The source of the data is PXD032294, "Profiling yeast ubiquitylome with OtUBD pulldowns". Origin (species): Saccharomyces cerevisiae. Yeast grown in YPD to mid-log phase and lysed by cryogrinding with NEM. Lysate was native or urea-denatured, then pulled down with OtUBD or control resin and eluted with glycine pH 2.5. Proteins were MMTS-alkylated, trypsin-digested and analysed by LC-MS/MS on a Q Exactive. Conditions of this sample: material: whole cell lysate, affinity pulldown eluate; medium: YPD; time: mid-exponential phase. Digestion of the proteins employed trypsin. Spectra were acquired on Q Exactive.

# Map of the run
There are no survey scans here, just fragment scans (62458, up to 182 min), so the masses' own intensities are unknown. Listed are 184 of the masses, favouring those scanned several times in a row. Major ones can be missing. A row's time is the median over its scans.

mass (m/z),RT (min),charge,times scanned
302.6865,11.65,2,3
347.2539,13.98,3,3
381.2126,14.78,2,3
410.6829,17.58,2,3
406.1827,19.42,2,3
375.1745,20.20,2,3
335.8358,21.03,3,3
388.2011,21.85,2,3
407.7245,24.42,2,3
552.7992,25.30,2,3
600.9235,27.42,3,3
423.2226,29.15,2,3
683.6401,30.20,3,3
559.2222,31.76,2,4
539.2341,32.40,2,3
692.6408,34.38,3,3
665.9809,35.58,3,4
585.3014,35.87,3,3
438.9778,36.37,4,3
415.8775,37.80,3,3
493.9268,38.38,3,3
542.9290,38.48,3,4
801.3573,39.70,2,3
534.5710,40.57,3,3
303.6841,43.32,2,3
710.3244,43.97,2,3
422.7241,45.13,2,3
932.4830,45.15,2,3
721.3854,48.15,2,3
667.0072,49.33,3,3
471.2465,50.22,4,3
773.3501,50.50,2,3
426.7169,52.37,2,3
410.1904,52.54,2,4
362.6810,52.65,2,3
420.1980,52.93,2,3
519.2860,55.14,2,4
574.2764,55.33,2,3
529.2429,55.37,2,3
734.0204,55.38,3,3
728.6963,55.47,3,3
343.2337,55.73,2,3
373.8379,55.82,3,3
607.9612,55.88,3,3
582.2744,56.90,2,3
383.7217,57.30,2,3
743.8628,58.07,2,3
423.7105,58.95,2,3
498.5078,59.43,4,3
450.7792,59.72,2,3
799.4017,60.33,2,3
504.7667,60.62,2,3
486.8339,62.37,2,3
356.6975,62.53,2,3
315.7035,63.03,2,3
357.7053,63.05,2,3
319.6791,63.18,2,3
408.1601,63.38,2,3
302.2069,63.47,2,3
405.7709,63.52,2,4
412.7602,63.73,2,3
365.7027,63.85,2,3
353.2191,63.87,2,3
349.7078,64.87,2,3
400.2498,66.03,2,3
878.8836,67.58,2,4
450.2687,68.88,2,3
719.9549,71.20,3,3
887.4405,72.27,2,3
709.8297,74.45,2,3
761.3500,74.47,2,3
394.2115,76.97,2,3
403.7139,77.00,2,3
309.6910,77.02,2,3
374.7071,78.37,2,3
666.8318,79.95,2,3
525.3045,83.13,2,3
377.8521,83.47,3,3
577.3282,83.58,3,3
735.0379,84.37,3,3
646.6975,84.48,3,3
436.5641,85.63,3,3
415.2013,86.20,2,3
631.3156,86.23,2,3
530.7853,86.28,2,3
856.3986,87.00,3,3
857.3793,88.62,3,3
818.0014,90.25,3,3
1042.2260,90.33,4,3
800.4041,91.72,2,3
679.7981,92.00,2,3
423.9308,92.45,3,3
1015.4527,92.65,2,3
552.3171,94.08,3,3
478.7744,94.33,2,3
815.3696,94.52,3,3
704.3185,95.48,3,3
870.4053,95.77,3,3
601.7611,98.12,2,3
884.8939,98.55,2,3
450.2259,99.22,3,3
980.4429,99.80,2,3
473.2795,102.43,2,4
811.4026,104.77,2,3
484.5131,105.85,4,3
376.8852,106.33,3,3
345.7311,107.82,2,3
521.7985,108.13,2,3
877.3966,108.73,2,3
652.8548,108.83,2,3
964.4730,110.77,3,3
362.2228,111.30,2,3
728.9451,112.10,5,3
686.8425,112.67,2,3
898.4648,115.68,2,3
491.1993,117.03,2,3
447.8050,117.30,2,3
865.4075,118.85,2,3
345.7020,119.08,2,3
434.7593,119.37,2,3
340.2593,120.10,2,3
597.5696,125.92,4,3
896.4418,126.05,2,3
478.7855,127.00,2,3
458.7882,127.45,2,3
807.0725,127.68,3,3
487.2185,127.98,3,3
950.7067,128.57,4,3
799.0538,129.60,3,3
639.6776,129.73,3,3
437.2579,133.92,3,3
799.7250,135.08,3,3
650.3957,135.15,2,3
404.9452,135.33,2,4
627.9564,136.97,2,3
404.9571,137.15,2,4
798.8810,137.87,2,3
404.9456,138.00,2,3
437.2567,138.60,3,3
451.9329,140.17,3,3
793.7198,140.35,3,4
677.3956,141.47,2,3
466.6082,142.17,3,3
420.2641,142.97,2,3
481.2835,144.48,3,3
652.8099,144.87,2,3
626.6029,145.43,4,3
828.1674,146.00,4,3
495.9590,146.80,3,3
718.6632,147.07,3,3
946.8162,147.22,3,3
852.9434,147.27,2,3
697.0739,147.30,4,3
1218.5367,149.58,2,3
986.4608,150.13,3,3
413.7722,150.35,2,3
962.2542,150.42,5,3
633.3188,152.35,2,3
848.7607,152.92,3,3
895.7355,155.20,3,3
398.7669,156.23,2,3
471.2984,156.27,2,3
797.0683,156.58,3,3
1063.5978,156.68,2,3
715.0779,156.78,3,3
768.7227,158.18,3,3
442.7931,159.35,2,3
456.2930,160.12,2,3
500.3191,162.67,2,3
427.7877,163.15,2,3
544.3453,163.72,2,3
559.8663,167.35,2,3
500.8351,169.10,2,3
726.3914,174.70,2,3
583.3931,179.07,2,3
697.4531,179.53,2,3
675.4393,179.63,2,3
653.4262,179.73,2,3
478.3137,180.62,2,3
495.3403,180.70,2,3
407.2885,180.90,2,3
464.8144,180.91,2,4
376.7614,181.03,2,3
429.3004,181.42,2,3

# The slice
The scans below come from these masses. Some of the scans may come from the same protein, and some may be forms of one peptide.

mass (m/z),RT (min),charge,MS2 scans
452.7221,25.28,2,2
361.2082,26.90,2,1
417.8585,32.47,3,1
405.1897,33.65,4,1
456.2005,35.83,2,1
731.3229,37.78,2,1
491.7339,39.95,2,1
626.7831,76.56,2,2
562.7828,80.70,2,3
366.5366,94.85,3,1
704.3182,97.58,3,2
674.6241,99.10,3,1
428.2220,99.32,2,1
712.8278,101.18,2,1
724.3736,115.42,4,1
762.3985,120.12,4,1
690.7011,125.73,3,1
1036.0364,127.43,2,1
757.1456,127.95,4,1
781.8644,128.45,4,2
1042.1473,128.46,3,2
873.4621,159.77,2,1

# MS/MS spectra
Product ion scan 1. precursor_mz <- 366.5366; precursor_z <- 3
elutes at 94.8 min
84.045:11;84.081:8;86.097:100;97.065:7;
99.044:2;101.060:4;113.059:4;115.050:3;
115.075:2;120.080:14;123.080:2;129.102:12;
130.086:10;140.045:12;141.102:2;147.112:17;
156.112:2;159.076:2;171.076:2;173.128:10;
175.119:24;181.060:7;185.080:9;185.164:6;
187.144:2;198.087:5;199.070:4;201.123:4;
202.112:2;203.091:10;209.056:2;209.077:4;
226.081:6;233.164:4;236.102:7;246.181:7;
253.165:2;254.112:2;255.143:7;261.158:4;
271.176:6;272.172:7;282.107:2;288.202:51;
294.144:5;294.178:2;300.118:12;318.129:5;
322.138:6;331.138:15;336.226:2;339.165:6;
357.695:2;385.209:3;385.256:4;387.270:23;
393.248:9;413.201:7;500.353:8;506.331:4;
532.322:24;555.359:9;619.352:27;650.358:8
Matched peaks: none
Best candidate: no confident match

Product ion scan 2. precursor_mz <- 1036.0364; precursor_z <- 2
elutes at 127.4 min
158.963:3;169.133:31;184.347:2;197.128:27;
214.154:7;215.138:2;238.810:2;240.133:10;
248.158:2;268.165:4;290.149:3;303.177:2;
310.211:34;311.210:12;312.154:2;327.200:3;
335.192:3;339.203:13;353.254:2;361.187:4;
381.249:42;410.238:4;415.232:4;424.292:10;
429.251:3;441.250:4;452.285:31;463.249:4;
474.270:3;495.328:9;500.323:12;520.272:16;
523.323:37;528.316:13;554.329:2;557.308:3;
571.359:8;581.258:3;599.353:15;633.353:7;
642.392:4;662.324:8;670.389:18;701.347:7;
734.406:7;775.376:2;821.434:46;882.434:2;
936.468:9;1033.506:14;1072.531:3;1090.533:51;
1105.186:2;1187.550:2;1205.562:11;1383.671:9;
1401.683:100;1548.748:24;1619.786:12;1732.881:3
Matched peaks:
1401.683 → y15
1090.533 → y12
821.434 → y9
381.249 → internal-APVL
523.323 → b6
310.211 → internal-PVL
169.133 → internal-PV-CO
452.285 → b5
197.128 → internal-PV
1548.748 → y16
670.389 → b7
520.272 → y6
1033.506 → y11
339.203 → b4
528.316 → internal-PVLAF
1619.786 → y17
1205.562 → y13
424.292 → a5
240.133 → b3
1383.671 → y15-H2O
936.468 → y10
495.328 → a6
701.347 → y15(2+)
633.353 → y7
734.406 → y8
268.165 → internal-APV
642.392 → a7
415.232 → internal-AFPV
463.249 → y5
581.258 → internal-PVDGPN[+0.9840]
1732.881 → y18
335.192 → y3
429.251 → internal-LAFP
1072.531 → y12-H2O
1187.550 → y13-H2O
312.154 → internal-PVD
248.158 → y2
215.138 → internal-TI
Best candidate: AAPVLAFPVDGPN[+0.9840]STIGGASTK
How sure: very strong, 99%
Could also be: none

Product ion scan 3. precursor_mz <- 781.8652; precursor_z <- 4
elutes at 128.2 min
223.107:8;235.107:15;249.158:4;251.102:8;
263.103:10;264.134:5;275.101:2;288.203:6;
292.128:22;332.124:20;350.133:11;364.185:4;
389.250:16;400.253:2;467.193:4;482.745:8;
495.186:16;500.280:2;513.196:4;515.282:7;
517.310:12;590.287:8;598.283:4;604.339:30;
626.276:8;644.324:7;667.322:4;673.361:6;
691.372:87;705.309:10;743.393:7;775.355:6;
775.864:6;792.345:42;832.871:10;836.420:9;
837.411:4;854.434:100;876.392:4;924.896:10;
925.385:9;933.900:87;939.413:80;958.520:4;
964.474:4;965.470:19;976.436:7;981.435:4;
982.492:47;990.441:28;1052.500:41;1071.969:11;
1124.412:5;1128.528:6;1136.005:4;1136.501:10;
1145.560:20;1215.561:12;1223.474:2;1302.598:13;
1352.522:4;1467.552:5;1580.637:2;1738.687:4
Matched peaks:
854.434 → y7
691.372 → y6
933.900 → b17(2+)
982.492 → y8
604.339 → y5
990.441 → b18(2+)
292.128 → internal-YQ
1145.560 → y9
965.470 → y8-NH3
389.250 → y3
517.310 → y4
1071.969 → b19(2+)
1136.501 → b20(2+) isotope
832.871 → b15(2+)
924.896 → b17-H2O(2+)
925.385 → b17-NH3(2+)
836.420 → y7-H2O
251.102 → internal-YS
223.107 → internal-YS-CO
482.745 → y8-H2O(2+)
743.393 → b7
644.324 → b6
515.282 → b5
673.361 → y6-H2O
775.864 → b14(2+) isotope
1128.528 → y9-NH3
288.203 → y2
775.355 → b14(2+)
264.134 → internal-YQ-CO
876.392 → b16(2+)
964.474 → y8-H2O
837.411 → y7-NH3
981.435 → b18-H2O(2+)
1136.005 → b20(2+)
667.322 → b12(2+)
500.280 → y4-NH3
400.253 → b4
Best candidate: KSALDEVFGRDDTDDSDIYQYSSQTLR
How sure: very strong, 99%
Could also be: none

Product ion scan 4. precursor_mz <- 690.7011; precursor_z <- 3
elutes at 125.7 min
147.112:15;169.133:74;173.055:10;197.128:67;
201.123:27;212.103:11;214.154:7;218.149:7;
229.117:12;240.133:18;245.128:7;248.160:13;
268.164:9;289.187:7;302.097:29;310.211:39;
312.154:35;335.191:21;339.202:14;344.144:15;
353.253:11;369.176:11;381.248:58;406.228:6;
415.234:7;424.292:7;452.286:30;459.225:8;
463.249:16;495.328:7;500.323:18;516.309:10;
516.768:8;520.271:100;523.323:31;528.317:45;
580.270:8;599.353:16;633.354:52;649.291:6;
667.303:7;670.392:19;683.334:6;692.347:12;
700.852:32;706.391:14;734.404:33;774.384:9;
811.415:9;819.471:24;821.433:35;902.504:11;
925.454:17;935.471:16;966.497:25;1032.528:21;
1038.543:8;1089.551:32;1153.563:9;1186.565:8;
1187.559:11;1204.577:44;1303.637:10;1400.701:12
Against scan 2, this peptide measures about 0.98 Da lighter. The peaks in common include scan 2's b7, y2, y3, y5, y6, y7, y8 and y9. Moved by the same mass: that scan's y10 to 935.471, y11 to 1032.528, y12 to 1089.551, y13 to 1204.577, y15 to 1400.701.
Matched peaks:
520.271 → y6
169.133 → internal-PV-CO
197.128 → internal-PV
381.248 → internal-APVL
633.354 → y7
528.317 → internal-PVLAF
1204.577 → y13
310.211 → internal-PVL
312.154 → internal-PVD
821.433 → y9
734.404 → y8
700.852 → y15(2+)
1089.551 → y12
523.323 → b6
452.286 → b5
335.191 → y3
1032.528 → y11
670.392 → b7
240.133 → b3
935.471 → y10
463.249 → y5
147.112 → y1
339.202 → b4
248.160 → y2
1400.701 → y15
212.103 → internal-PN
1187.559 → y13-NH3
369.176 → internal-PVDG
1303.637 → y14
173.055 → internal-DG
774.384 → y16(2+)
268.164 → internal-APV
516.768 → y11(2+)
459.225 → internal-FPVD
580.270 → internal-PVDGPN
1186.565 → y13-H2O
424.292 → a5
245.128 → internal-FP
495.328 → a6
415.234 → internal-AFPV
406.228 → y4
Best candidate: AAPVLAFPVDGPNSTIGGASTK
How sure: very strong, 99%
Could also be: none

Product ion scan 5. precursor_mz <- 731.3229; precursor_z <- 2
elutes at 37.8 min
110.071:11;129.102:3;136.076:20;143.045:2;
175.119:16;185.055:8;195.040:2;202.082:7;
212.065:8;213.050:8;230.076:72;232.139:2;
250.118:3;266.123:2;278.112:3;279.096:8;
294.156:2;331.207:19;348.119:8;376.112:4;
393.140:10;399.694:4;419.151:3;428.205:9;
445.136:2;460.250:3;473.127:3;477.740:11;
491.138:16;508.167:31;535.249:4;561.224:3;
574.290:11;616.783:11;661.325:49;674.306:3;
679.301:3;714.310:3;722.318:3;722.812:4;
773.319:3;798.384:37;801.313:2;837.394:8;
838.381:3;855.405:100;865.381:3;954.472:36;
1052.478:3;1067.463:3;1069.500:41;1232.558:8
Matched peaks:
855.405 → y8
230.076 → b2
661.325 → y6
1069.500 → y10
798.384 → y7
954.472 → y9
508.167 → b4
136.076 → immonium Y
331.207 → y3
175.119 → y1
491.138 → b4-NH3
574.290 → y5
110.071 → immonium H
477.740 → y9(2+)
616.783 → y11(2+)
393.140 → b3
428.205 → y8(2+)
837.394 → y8-H2O
1232.558 → y11
212.065 → b2-H2O
213.050 → b2-NH3
279.096 → internal-YD
202.082 → a2
399.694 → y7(2+)
376.112 → b3-NH3
535.249 → y10(2+)
722.812 → precursor-NH3(2+)
722.318 → precursor-H2O(2+)
460.250 → y4
773.319 → a7
838.381 → y8-NH3
250.118 → internal-NY-CO
278.112 → internal-NY
1052.478 → y10-NH3
801.313 → b7
294.156 → internal-VGH
Best candidate: DNYDVGHSNEGVR
How sure: very strong, 99%
Could also be: none

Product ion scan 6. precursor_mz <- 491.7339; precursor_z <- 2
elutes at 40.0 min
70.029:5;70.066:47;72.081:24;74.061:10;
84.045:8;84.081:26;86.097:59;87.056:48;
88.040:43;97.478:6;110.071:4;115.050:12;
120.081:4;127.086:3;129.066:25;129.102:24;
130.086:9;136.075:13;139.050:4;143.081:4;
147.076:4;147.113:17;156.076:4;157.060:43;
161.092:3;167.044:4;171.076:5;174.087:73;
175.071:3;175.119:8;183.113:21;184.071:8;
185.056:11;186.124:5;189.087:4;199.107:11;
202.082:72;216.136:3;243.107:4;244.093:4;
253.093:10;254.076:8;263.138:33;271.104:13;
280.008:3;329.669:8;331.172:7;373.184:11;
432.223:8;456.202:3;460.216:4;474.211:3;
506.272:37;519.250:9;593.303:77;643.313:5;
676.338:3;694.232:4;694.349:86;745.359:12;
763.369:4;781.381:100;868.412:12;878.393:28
Matched peaks:
781.381 → y7
694.349 → y6
593.303 → y5
174.087 → a2
202.082 → b2
87.056 → a1
70.066 → immonium P
157.060 → internal-SS-H2O
506.272 → y4
263.138 → y2
271.104 → b3-H2O
868.412 → y8
185.056 → b2-NH3
74.061 → immonium T
184.071 → b2-H2O
331.172 → internal-SSR
171.076 → internal-ST-H2O
189.087 → internal-ST
763.369 → y7-H2O
147.076 → internal-SS-CO
120.081 → immonium F
161.092 → internal-ST-CO
175.071 → internal-SS
676.338 → y6-H2O
Best candidate: NSSTSSRPF
How sure: very strong, 99%
Could also be: none

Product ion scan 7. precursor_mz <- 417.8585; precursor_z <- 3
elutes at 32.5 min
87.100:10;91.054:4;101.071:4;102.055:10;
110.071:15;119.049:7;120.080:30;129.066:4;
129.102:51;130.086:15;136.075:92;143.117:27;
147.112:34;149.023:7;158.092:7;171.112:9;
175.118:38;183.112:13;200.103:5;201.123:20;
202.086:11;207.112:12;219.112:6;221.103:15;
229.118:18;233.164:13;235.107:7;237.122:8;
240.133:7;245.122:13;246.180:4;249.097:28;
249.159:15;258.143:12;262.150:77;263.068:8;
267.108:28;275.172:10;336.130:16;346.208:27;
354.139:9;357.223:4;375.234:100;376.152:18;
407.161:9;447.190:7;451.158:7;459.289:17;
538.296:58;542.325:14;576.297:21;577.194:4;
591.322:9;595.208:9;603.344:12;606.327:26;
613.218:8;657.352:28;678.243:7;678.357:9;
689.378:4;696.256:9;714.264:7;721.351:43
Matched peaks:
375.234 → y3
136.075 → immonium Y
262.150 → y2
538.296 → y4
175.118 → y1
267.108 → b2
249.097 → b2-H2O
201.123 → internal-IS
336.130 → b3-H2O
110.071 → immonium H
183.112 → internal-IS-H2O
245.122 → y2-NH3
102.055 → a1
696.256 → b7-H2O
595.208 → b6-H2O
678.357 → y6-H2O
354.139 → b3
613.218 → b6
451.158 → b4-H2O
714.264 → b7
158.092 → y1-NH3
357.223 → y3-H2O
Best candidate: EHSN[+0.9840]SGTYISR
How sure: very strong, 98%
Could also be: none

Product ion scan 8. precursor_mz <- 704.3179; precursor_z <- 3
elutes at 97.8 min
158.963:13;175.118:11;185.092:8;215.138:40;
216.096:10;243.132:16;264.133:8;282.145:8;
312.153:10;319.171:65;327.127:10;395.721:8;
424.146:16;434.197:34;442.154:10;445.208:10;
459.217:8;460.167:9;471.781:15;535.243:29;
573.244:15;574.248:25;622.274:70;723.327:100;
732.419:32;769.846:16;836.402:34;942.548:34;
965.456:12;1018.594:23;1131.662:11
Matched peaks:
723.327 → y7
622.274 → y6
319.171 → y3
215.138 → internal-IT
836.402 → y8
434.197 → y4
535.243 → y5
574.248 → internal-PPSYE
243.132 → internal-EI
769.846 → y14(2+)
573.244 → b5
965.456 → y9
175.118 → y1
327.127 → b3-H2O
442.154 → b4-H2O
216.096 → a2
445.208 → internal-PPSY
460.167 → b4
185.092 → internal-PS
282.145 → internal-PPS
264.133 → internal-PPS-H2O
Best candidate: ENTDLPPSYEEITSTN[+0.9840]GSR
How sure: very strong, 99%
Could also be: none

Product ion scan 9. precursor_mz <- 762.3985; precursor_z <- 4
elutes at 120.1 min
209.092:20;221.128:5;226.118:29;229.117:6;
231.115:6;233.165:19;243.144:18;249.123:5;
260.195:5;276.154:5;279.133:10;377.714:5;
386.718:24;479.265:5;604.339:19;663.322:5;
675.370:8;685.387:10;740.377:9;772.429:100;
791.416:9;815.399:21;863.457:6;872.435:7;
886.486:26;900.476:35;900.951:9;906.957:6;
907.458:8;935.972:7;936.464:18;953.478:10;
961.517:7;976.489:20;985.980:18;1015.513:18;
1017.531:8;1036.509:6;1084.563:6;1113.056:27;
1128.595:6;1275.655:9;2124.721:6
Matched peaks: none
Best candidate: not identified

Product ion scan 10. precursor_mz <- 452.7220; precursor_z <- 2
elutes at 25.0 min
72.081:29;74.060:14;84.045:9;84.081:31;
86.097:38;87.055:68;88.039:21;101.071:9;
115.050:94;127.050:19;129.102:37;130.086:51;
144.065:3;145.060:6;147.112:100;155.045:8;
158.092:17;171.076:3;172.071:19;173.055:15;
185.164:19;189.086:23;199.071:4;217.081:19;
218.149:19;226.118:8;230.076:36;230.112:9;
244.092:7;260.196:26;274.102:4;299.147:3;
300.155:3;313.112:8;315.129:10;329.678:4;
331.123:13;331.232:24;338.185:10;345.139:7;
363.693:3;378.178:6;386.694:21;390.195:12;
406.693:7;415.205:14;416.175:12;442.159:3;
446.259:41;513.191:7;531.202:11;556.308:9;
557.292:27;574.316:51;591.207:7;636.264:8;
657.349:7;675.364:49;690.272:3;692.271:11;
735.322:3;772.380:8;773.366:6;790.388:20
Matched peaks:
147.112 → y1
115.050 → b2
87.055 → a2
130.086 → y1-NH3
574.316 → y5
675.364 → y6
446.259 → y4
86.097 → immonium L/I
129.102 → y1-H2O
230.076 → b3
84.081 → immonium K-NH3
557.292 → y5-NH3
260.196 → y2
331.232 → y3
189.086 → internal-DT-CO
88.039 → immonium D
386.694 → y7-H2O(2+)
790.388 → y7
217.081 → internal-DT
173.055 → internal-GD
415.205 → y8-H2O(2+)
74.060 → immonium T
331.123 → b4
416.175 → internal-TQDA
315.129 → internal-QDA
338.185 → y6(2+)
84.045 → immonium Q-NH3
230.112 → internal-TQ
556.308 → y5-H2O
101.071 → immonium Q
772.380 → y7-H2O
313.112 → b4-H2O
345.139 → internal-DTQ
657.349 → y6-H2O
244.092 → internal-QD
773.366 → y7-NH3
145.060 → internal-GD-CO
274.102 → internal-GDT
199.071 → internal-DT-H2O
300.155 → internal-DAI
442.159 → b5-NH3
Best candidate: GGDTQDAIK
How sure: very strong, 99%
Could also be: none

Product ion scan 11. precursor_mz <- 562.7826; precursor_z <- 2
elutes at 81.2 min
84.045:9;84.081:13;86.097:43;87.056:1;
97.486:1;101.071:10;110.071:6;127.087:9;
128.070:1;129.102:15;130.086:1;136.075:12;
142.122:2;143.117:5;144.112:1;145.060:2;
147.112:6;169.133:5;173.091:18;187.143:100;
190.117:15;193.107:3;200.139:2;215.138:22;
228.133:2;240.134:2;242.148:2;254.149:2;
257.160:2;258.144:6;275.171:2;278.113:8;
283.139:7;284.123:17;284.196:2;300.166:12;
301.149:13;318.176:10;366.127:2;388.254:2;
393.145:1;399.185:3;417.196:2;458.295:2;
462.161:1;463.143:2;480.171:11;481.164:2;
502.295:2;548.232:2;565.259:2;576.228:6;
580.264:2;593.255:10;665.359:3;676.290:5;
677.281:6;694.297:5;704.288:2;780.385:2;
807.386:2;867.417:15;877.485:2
Matched peaks:
86.097 → immonium L/I
129.102 → y1-H2O
84.081 → immonium K-NH3
301.149 → y3-NH3
136.075 → immonium Y
300.166 → y3-H2O
318.176 → y3
278.113 → b2
677.281 → b6-NH3
147.112 → y1
694.297 → b6
676.290 → b6-H2O
807.386 → b7
417.196 → internal-DTIS
130.086 → y1-NH3
87.056 → immonium N
Best candidate: YNDTISLNGK
How sure: very strong, 98%
Could also be: none

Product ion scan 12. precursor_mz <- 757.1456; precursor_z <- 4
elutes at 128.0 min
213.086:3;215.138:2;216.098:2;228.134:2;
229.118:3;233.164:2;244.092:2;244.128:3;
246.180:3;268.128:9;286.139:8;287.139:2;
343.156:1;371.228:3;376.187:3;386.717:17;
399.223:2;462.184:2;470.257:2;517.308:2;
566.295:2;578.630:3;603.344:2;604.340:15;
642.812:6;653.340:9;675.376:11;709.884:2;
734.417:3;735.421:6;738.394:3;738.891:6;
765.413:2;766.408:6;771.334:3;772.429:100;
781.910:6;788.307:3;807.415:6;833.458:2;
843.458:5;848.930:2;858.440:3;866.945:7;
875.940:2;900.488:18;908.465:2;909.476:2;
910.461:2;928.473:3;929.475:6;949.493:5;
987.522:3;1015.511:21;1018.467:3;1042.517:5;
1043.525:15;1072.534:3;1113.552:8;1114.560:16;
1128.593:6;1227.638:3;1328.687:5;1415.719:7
Matched peaks:
772.429 → y8
1015.511 → y11
900.488 → y10
386.717 → y8(2+)
604.340 → y6
675.376 → y7
653.340 → b13(2+)
286.139 → internal-LDG
866.945 → b18-H2O(2+)
1128.593 → y12
781.910 → b16(2+)
949.493 → b19(2+)
843.458 → y9
376.187 → internal-FLD
738.394 → b15(2+)
244.128 → b2
229.118 → internal-LD
709.884 → b14(2+)
517.308 → y5
228.134 → internal-GLG
875.940 → b18(2+)
244.092 → internal-DGA
Best candidate: N[+0.9840]KTELVHGPVTAGLGSSTFLDGAPASSAAIR
How sure: strong, 85%
Could also be: none of these (very weak, 15%)

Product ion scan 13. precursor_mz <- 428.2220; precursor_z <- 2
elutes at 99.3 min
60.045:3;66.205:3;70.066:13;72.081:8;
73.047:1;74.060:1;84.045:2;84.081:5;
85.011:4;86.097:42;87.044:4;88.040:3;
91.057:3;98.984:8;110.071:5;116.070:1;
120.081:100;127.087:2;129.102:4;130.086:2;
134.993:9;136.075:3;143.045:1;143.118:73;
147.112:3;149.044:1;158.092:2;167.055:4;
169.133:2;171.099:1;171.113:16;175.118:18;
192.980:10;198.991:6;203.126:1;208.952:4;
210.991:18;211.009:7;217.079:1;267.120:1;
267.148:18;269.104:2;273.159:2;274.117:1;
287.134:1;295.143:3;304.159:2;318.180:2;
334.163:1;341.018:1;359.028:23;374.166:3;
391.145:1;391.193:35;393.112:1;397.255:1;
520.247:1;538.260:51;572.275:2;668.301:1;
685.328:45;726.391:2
Matched peaks:
120.081 → immonium F
143.118 → a2
538.260 → y4
685.328 → y5
86.097 → immonium L/I
391.193 → y3
267.148 → internal-FF-CO
175.118 → y1
171.113 → b2
60.045 → immonium S
374.166 → y3-NH3
295.143 → internal-FF
158.092 → y1-NH3
304.159 → y2
84.045 → immonium E-H2O
318.180 → b3
520.247 → y4-H2O
217.079 → internal-SE
334.163 → y5-H2O(2+)
287.134 → y2-NH3
668.301 → y5-NH3
Best candidate: GLFFSER
How sure: very strong, 99%
Could also be: none

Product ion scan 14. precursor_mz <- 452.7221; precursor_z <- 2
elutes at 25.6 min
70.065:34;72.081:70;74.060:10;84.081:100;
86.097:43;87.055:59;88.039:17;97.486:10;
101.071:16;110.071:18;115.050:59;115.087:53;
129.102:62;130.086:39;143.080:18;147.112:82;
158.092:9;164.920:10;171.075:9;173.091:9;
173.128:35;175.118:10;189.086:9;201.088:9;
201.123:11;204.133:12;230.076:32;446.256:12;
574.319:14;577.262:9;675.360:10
Same precursor as scan 10. The peaks in common include scan 10's b2, b3, y1, y4, y5 and y6.
Matched peaks:
84.081 → immonium K-NH3
147.112 → y1
129.102 → y1-H2O
115.050 → b2
87.055 → a2
86.097 → immonium L/I
130.086 → y1-NH3
230.076 → b3
88.039 → immonium D
101.071 → immonium Q
574.319 → y5
446.256 → y4
74.060 → immonium T
675.360 → y6
Best candidate: GGDTQDAIK
How sure: very strong, 99%
Could also be: none

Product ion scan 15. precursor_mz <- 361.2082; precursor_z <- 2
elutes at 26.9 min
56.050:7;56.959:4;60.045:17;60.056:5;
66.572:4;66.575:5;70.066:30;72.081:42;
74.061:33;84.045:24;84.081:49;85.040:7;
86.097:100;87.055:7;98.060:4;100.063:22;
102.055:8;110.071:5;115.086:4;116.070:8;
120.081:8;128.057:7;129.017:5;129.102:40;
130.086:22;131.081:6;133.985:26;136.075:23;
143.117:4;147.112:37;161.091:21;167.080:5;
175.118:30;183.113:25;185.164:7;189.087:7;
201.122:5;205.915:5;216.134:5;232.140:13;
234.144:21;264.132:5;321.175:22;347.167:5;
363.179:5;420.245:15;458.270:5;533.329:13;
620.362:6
Matched peaks:
86.097 → immonium L/I
84.081 → immonium K-NH3
72.081 → immonium V
129.102 → y1-H2O
147.112 → y1
74.061 → a1
183.113 → internal-SI-H2O
130.086 → y1-NH3
321.175 → y3
234.144 → y2
161.091 → a2
60.045 → immonium S
420.245 → y4
533.329 → y5
189.087 → b2
620.362 → y6
201.122 → internal-SI
216.134 → y2-H2O
Best candidate: TSIVSSK
How sure: very strong, 99%
Could also be: none

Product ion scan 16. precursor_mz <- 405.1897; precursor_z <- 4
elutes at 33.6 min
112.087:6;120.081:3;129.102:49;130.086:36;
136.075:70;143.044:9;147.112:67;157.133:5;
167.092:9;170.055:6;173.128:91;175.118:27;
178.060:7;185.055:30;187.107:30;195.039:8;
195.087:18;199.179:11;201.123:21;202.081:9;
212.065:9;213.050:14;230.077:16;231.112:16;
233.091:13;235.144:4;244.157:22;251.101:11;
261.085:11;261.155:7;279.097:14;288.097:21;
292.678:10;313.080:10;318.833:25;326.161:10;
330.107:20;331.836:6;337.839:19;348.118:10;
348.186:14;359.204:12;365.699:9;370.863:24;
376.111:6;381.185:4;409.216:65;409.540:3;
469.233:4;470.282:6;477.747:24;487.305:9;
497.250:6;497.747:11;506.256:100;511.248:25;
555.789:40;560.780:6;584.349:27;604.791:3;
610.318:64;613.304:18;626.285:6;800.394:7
Compared with scan 5, this peptide measures about 156.10 Da heavier. The peaks in common include that scan's b2 and y1. Shifted by that mass, divided by the ion's charge: that scan's y3 to 487.305 (y4 here), y7(2+) to 477.747 (y8(2+) here), y8(2+) to 506.256 (y9(2+) here), y9(2+) to 555.789 (y10(2+) here), y10(2+) to 613.304 (y11(2+) here).
Matched peaks:
506.256 → y9(2+)
136.075 → immonium Y
409.216 → y7(2+)
555.789 → y10(2+)
175.118 → y1
318.833 → y8(3+)
477.747 → y8(2+)
370.863 → y10(3+)
244.157 → y4(2+)
337.839 → y9(3+)
195.087 → internal-GH
613.304 → y11(2+)
230.077 → b2
213.050 → b2-NH3
279.097 → internal-YD
497.747 → y9-NH3(2+)
251.101 → internal-YD-CO
202.081 → a2
487.305 → y4
365.699 → y6(2+)
167.092 → internal-GH-CO
212.065 → b2-H2O
800.394 → y7-NH3
112.087 → immonium R-NH3
470.282 → y4-NH3
376.111 → b3-NH3
497.250 → y9-H2O(2+)
381.185 → internal-VGHS
469.233 → y8-NH3(2+)
604.791 → y11-NH3(2+)
Best candidate: DNYDVGHSNEGVRR
How sure: very strong, 99%
Could also be: none

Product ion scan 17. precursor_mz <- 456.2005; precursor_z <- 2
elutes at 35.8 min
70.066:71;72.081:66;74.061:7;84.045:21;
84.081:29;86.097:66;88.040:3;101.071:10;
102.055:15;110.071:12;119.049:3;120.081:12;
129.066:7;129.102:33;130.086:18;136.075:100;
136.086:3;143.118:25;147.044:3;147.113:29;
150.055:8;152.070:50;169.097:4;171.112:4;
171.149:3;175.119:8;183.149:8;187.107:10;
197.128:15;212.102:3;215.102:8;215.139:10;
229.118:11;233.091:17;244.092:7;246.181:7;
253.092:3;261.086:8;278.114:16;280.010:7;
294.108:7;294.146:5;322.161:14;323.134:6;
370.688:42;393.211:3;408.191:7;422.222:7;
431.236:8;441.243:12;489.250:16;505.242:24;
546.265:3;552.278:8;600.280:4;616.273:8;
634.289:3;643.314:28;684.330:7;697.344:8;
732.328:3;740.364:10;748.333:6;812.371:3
Matched peaks:
136.075 → immonium Y
70.066 → immonium P
129.102 → y1-H2O
84.081 → immonium K-NH3
147.113 → y1
505.242 → y4
84.045 → immonium E-H2O
130.086 → y1-NH3
278.114 → b2
102.055 → immonium E
441.243 → y4-CH4SO
261.086 → b2-NH3
616.273 → y5-H2O
684.330 → y6-CH4SO
408.191 → y3
748.333 → y6
294.146 → y2
634.289 → y5
Best candidate: YNEPNM[+15.9949]K
How sure: very strong, 99%
Could also be: none

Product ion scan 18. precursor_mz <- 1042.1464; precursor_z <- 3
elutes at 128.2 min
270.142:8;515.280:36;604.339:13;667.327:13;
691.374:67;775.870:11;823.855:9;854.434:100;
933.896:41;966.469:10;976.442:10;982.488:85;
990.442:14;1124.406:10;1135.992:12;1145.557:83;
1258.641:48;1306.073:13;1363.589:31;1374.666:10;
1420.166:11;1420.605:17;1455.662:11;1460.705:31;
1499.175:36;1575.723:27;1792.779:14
The same neutral mass as scan 3, in a different charge state and at about the same time. Recurring here: scan 3's b17(2+), b18(2+), b20(2+), y5, y6, y7, y8 and y9.
Matched peaks:
854.434 → y7
982.488 → y8
1145.557 → y9
691.374 → y6
1258.641 → y10
933.896 → b17(2+)
515.280 → b5
1460.705 → y12
1575.723 → y13
990.442 → b18(2+)
667.327 → b12(2+)
604.339 → y5
1135.992 → b20(2+)
823.855 → b15-H2O(2+)
270.142 → b3-NH3
Best candidate: KSALDEVFGRDDTDDSDIYQYSSQTLR
How sure: strong, 90%
Could also be: none

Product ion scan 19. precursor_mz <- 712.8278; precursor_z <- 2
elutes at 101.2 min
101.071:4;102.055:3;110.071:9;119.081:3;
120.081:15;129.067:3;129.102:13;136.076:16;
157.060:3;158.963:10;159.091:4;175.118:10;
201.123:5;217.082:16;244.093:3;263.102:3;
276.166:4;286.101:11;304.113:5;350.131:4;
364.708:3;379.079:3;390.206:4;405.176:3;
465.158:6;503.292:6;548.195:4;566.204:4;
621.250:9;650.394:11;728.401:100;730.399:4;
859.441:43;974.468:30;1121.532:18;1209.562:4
Matched peaks:
728.401 → y6
859.441 → y7
974.468 → y8
1121.532 → y9
217.082 → b2
120.081 → immonium F
286.101 → b3-H2O
175.118 → y1
465.158 → internal-N[+0.9840]SFD
503.292 → y4
304.113 → b3
566.204 → b5
390.206 → y3
548.195 → b5-H2O
101.071 → immonium Q
276.166 → y2
350.131 → internal-N[+0.9840]SF
364.708 → y6(2+)
263.102 → internal-FD
Best candidate: TN[+0.9840]SFDMPQLNTR
How sure: very strong, 98%
Could also be: none

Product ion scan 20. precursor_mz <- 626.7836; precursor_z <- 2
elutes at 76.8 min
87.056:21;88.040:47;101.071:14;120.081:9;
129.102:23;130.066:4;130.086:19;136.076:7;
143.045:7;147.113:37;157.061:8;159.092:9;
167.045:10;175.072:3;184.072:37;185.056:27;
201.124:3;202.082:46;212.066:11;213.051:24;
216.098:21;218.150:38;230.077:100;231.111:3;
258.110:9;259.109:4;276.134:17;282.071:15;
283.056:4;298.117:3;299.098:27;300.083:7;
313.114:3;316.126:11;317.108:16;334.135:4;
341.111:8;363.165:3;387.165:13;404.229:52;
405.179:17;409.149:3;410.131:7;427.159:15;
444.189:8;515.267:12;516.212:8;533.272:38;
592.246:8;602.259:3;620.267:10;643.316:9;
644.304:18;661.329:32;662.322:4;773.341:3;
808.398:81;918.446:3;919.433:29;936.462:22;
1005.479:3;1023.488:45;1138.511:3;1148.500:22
Matched peaks:
230.077 → b2
808.398 → y6
404.229 → y3
88.040 → immonium D
202.082 → a2
1023.488 → y8
533.272 → y4
218.150 → y2
147.113 → y1
661.329 → y5
919.433 → y7-NH3
299.098 → b3-H2O
213.051 → b2-NH3
129.102 → y1-H2O
936.462 → y7
216.098 → internal-SQ
87.056 → a1
130.086 → y1-NH3
644.304 → y5-NH3
276.134 → internal-QF
405.179 → internal-FQE
317.108 → b3
427.159 → b4-H2O
101.071 → immonium Q
387.165 → internal-EWA
212.066 → b2-H2O
316.126 → internal-EW
643.316 → y5-H2O
258.110 → internal-QE
120.081 → immonium F
159.092 → immonium W
444.189 → internal-QEW
300.083 → b3-NH3
1138.511 → y9
918.446 → y7-H2O
201.124 → y2-NH3
1005.479 → y8-H2O
298.117 → internal-EW-H2O
363.165 → internal-SQF
Best candidate: NDSQFQEWAK
How sure: very strong, 99%
Could also be: none

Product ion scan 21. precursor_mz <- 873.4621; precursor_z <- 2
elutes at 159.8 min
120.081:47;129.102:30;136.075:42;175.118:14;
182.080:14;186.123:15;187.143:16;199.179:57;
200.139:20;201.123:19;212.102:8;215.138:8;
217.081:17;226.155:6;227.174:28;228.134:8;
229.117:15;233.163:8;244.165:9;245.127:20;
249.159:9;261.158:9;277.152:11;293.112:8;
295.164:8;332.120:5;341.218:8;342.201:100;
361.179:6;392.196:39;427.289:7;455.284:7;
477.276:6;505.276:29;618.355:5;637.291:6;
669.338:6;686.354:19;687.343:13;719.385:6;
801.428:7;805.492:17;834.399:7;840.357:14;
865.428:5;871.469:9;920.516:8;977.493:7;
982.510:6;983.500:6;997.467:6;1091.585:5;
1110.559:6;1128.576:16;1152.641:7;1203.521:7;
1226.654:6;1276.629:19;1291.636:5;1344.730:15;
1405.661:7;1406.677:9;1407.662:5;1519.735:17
Matched peaks:
342.201 → b3
199.179 → a2
120.081 → immonium F
136.075 → immonium Y
392.196 → internal-PFF
505.276 → internal-PFFL
227.174 → b2
245.127 → internal-PF
686.354 → y5
201.123 → internal-LD-CO
1519.735 → y12
1128.576 → y9
229.117 → internal-LD
186.123 → internal-GK
182.080 → y1
277.152 → y2-H2O
261.158 → internal-FL
871.469 → y7
233.163 → internal-FL-CO
295.164 → y2
293.112 → internal-YE
455.284 → b4
427.289 → a4
1110.559 → y9-H2O
982.510 → y8-NH3
226.155 → internal-KP
618.355 → b5
1291.636 → y10
Best candidate: ILDLYEQGKPFFLY
How sure: very strong, 99%
Could also be: none

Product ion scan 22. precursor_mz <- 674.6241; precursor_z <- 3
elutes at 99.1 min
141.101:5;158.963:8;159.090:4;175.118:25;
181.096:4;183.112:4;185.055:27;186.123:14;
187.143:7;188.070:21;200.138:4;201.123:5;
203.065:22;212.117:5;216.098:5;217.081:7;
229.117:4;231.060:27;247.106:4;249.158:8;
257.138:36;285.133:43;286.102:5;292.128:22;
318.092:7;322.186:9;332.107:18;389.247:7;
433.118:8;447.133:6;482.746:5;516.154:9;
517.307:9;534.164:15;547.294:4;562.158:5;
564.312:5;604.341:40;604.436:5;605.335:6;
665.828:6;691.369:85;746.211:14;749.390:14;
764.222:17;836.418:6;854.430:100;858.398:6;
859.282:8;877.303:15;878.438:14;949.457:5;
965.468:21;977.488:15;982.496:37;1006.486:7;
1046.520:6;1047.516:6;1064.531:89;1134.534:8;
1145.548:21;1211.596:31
Compared with scan 18, this peptide measures about 1102.57 Da lighter. The peaks in common include that scan's y5, y6, y7, y8 and y9.
Matched peaks:
854.430 → y7
691.369 → y6
604.341 → y5
982.496 → y8
231.060 → b2
175.118 → y1
203.065 → a2
292.128 → internal-YQ
965.468 → y8-NH3
1145.548 → y9
332.107 → b3
764.222 → b7
534.164 → a5
877.303 → b8
746.211 → b7-H2O
186.123 → y3-H2O(2+)
517.307 → y4
859.282 → b8-H2O
433.118 → internal-DDSD
318.092 → internal-DDS
217.081 → internal-DT
389.247 → y3
447.133 → b4
836.418 → y7-H2O
201.123 → internal-DI-CO
482.746 → y8-H2O(2+)
216.098 → internal-SQ
562.158 → b5
229.117 → internal-DI
Best candidate: DDTDDSDIYQYSSQTLR
How sure: very strong, 99%
Could also be: none

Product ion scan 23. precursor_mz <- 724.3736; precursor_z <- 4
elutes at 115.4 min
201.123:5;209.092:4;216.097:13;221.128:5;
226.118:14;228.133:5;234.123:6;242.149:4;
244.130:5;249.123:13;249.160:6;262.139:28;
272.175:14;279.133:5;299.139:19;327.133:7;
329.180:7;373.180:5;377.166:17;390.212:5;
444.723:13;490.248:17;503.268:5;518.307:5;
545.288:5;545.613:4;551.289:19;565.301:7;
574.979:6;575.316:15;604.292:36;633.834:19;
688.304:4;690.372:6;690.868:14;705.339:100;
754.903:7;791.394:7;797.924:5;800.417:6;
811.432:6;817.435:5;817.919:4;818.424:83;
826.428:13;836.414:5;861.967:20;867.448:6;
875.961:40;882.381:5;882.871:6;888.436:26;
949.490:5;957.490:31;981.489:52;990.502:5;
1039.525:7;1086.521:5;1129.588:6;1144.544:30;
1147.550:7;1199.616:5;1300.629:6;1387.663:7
Matched peaks:
705.339 → y6
818.424 → y7
981.489 → y8
875.961 → b16(2+)
604.292 → y5
957.490 → b17(2+)
1144.544 → y9
262.139 → y2
551.289 → b15(3+)
633.834 → b11(2+)
299.139 → internal-YY-CO
490.248 → y4
377.166 → y3
226.118 → b2-NH3
216.097 → internal-QS
826.428 → b15(2+)
327.133 → internal-YY
565.301 → b10(2+)
1387.663 → y12
329.180 → internal-LQS
690.372 → b12(2+)
867.448 → b16-NH3(2+)
1129.588 → b10
1300.629 → y11
800.417 → y7-H2O
797.924 → b14(2+)
228.133 → internal-NI
503.268 → b13(3+)
201.123 → internal-SI
390.212 → b3
244.130 → y2-H2O
373.180 → b3-NH3
518.307 → b4
817.919 → b15-NH3(2+)
242.149 → internal-LQ
688.304 → y6-NH3
Best candidate: KNFKPQGSIEHLQSGVYYLTNIDDK
How sure: very strong, 99%
Could also be: none

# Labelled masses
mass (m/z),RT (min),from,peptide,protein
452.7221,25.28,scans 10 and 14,GGDTQDAIK,PAL1
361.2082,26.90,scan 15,TSIVSSK,YNL115C (or a close relative)
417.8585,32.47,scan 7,EHSN[+0.9840]SGTYISR,PAL1
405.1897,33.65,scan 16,DNYDVGHSNEGVRR,PAL1
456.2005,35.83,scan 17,YNEPNM[+15.9949]K,PAL1
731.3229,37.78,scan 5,DNYDVGHSNEGVR,PAL1
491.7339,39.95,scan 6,NSSTSSRPF,PAL1
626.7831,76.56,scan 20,NDSQFQEWAK,PAL1
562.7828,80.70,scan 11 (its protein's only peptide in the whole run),YNDTISLNGK,PNT1 (rests on one peptide)
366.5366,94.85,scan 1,unassigned,-
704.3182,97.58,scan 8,ENTDLPPSYEEITSTN[+0.9840]GSR,PAL1
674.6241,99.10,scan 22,DDTDDSDIYQYSSQTLR,PAL1
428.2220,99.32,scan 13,GLFFSER,WRS1
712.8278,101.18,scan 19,TN[+0.9840]SFDMPQLNTR,PAL1
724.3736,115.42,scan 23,KNFKPQGSIEHLQSGVYYLTNIDDK,ERG13
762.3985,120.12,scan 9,unassigned,-
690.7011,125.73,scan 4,AAPVLAFPVDGPNSTIGGASTK,PAL1
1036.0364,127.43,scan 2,AAPVLAFPVDGPN[+0.9840]STIGGASTK,PAL1
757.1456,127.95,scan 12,N[+0.9840]KTELVHGPVTAGLGSSTFLDGAPASSAAIR,PAL1
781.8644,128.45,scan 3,KSALDEVFGRDDTDDSDIYQYSSQTLR,PAL1
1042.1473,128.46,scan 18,KSALDEVFGRDDTDDSDIYQYSSQTLR,PAL1
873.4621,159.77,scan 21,ILDLYEQGKPFFLY,WRS1

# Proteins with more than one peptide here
- Scans 2, 3, 4, 5, 6, 7, 8, 10, 12, 14, 16, 17, 18, 19, 20 and 22: 13 peptides of Protein PAL1 (PAL1, Q05518). These scans cover residues 5-13, 33-42, 47-58, 159-177, 193-203, 270-318, 320-328, 341-371, 420-433 and 471-477 of its 499 residues.
- Scans 13 and 21: 2 peptides of Tryptophan--tRNA ligase, cytoplasmic (WRS1, Q12109). These scans cover residues 82-88 and 93-106 of its 432 residues.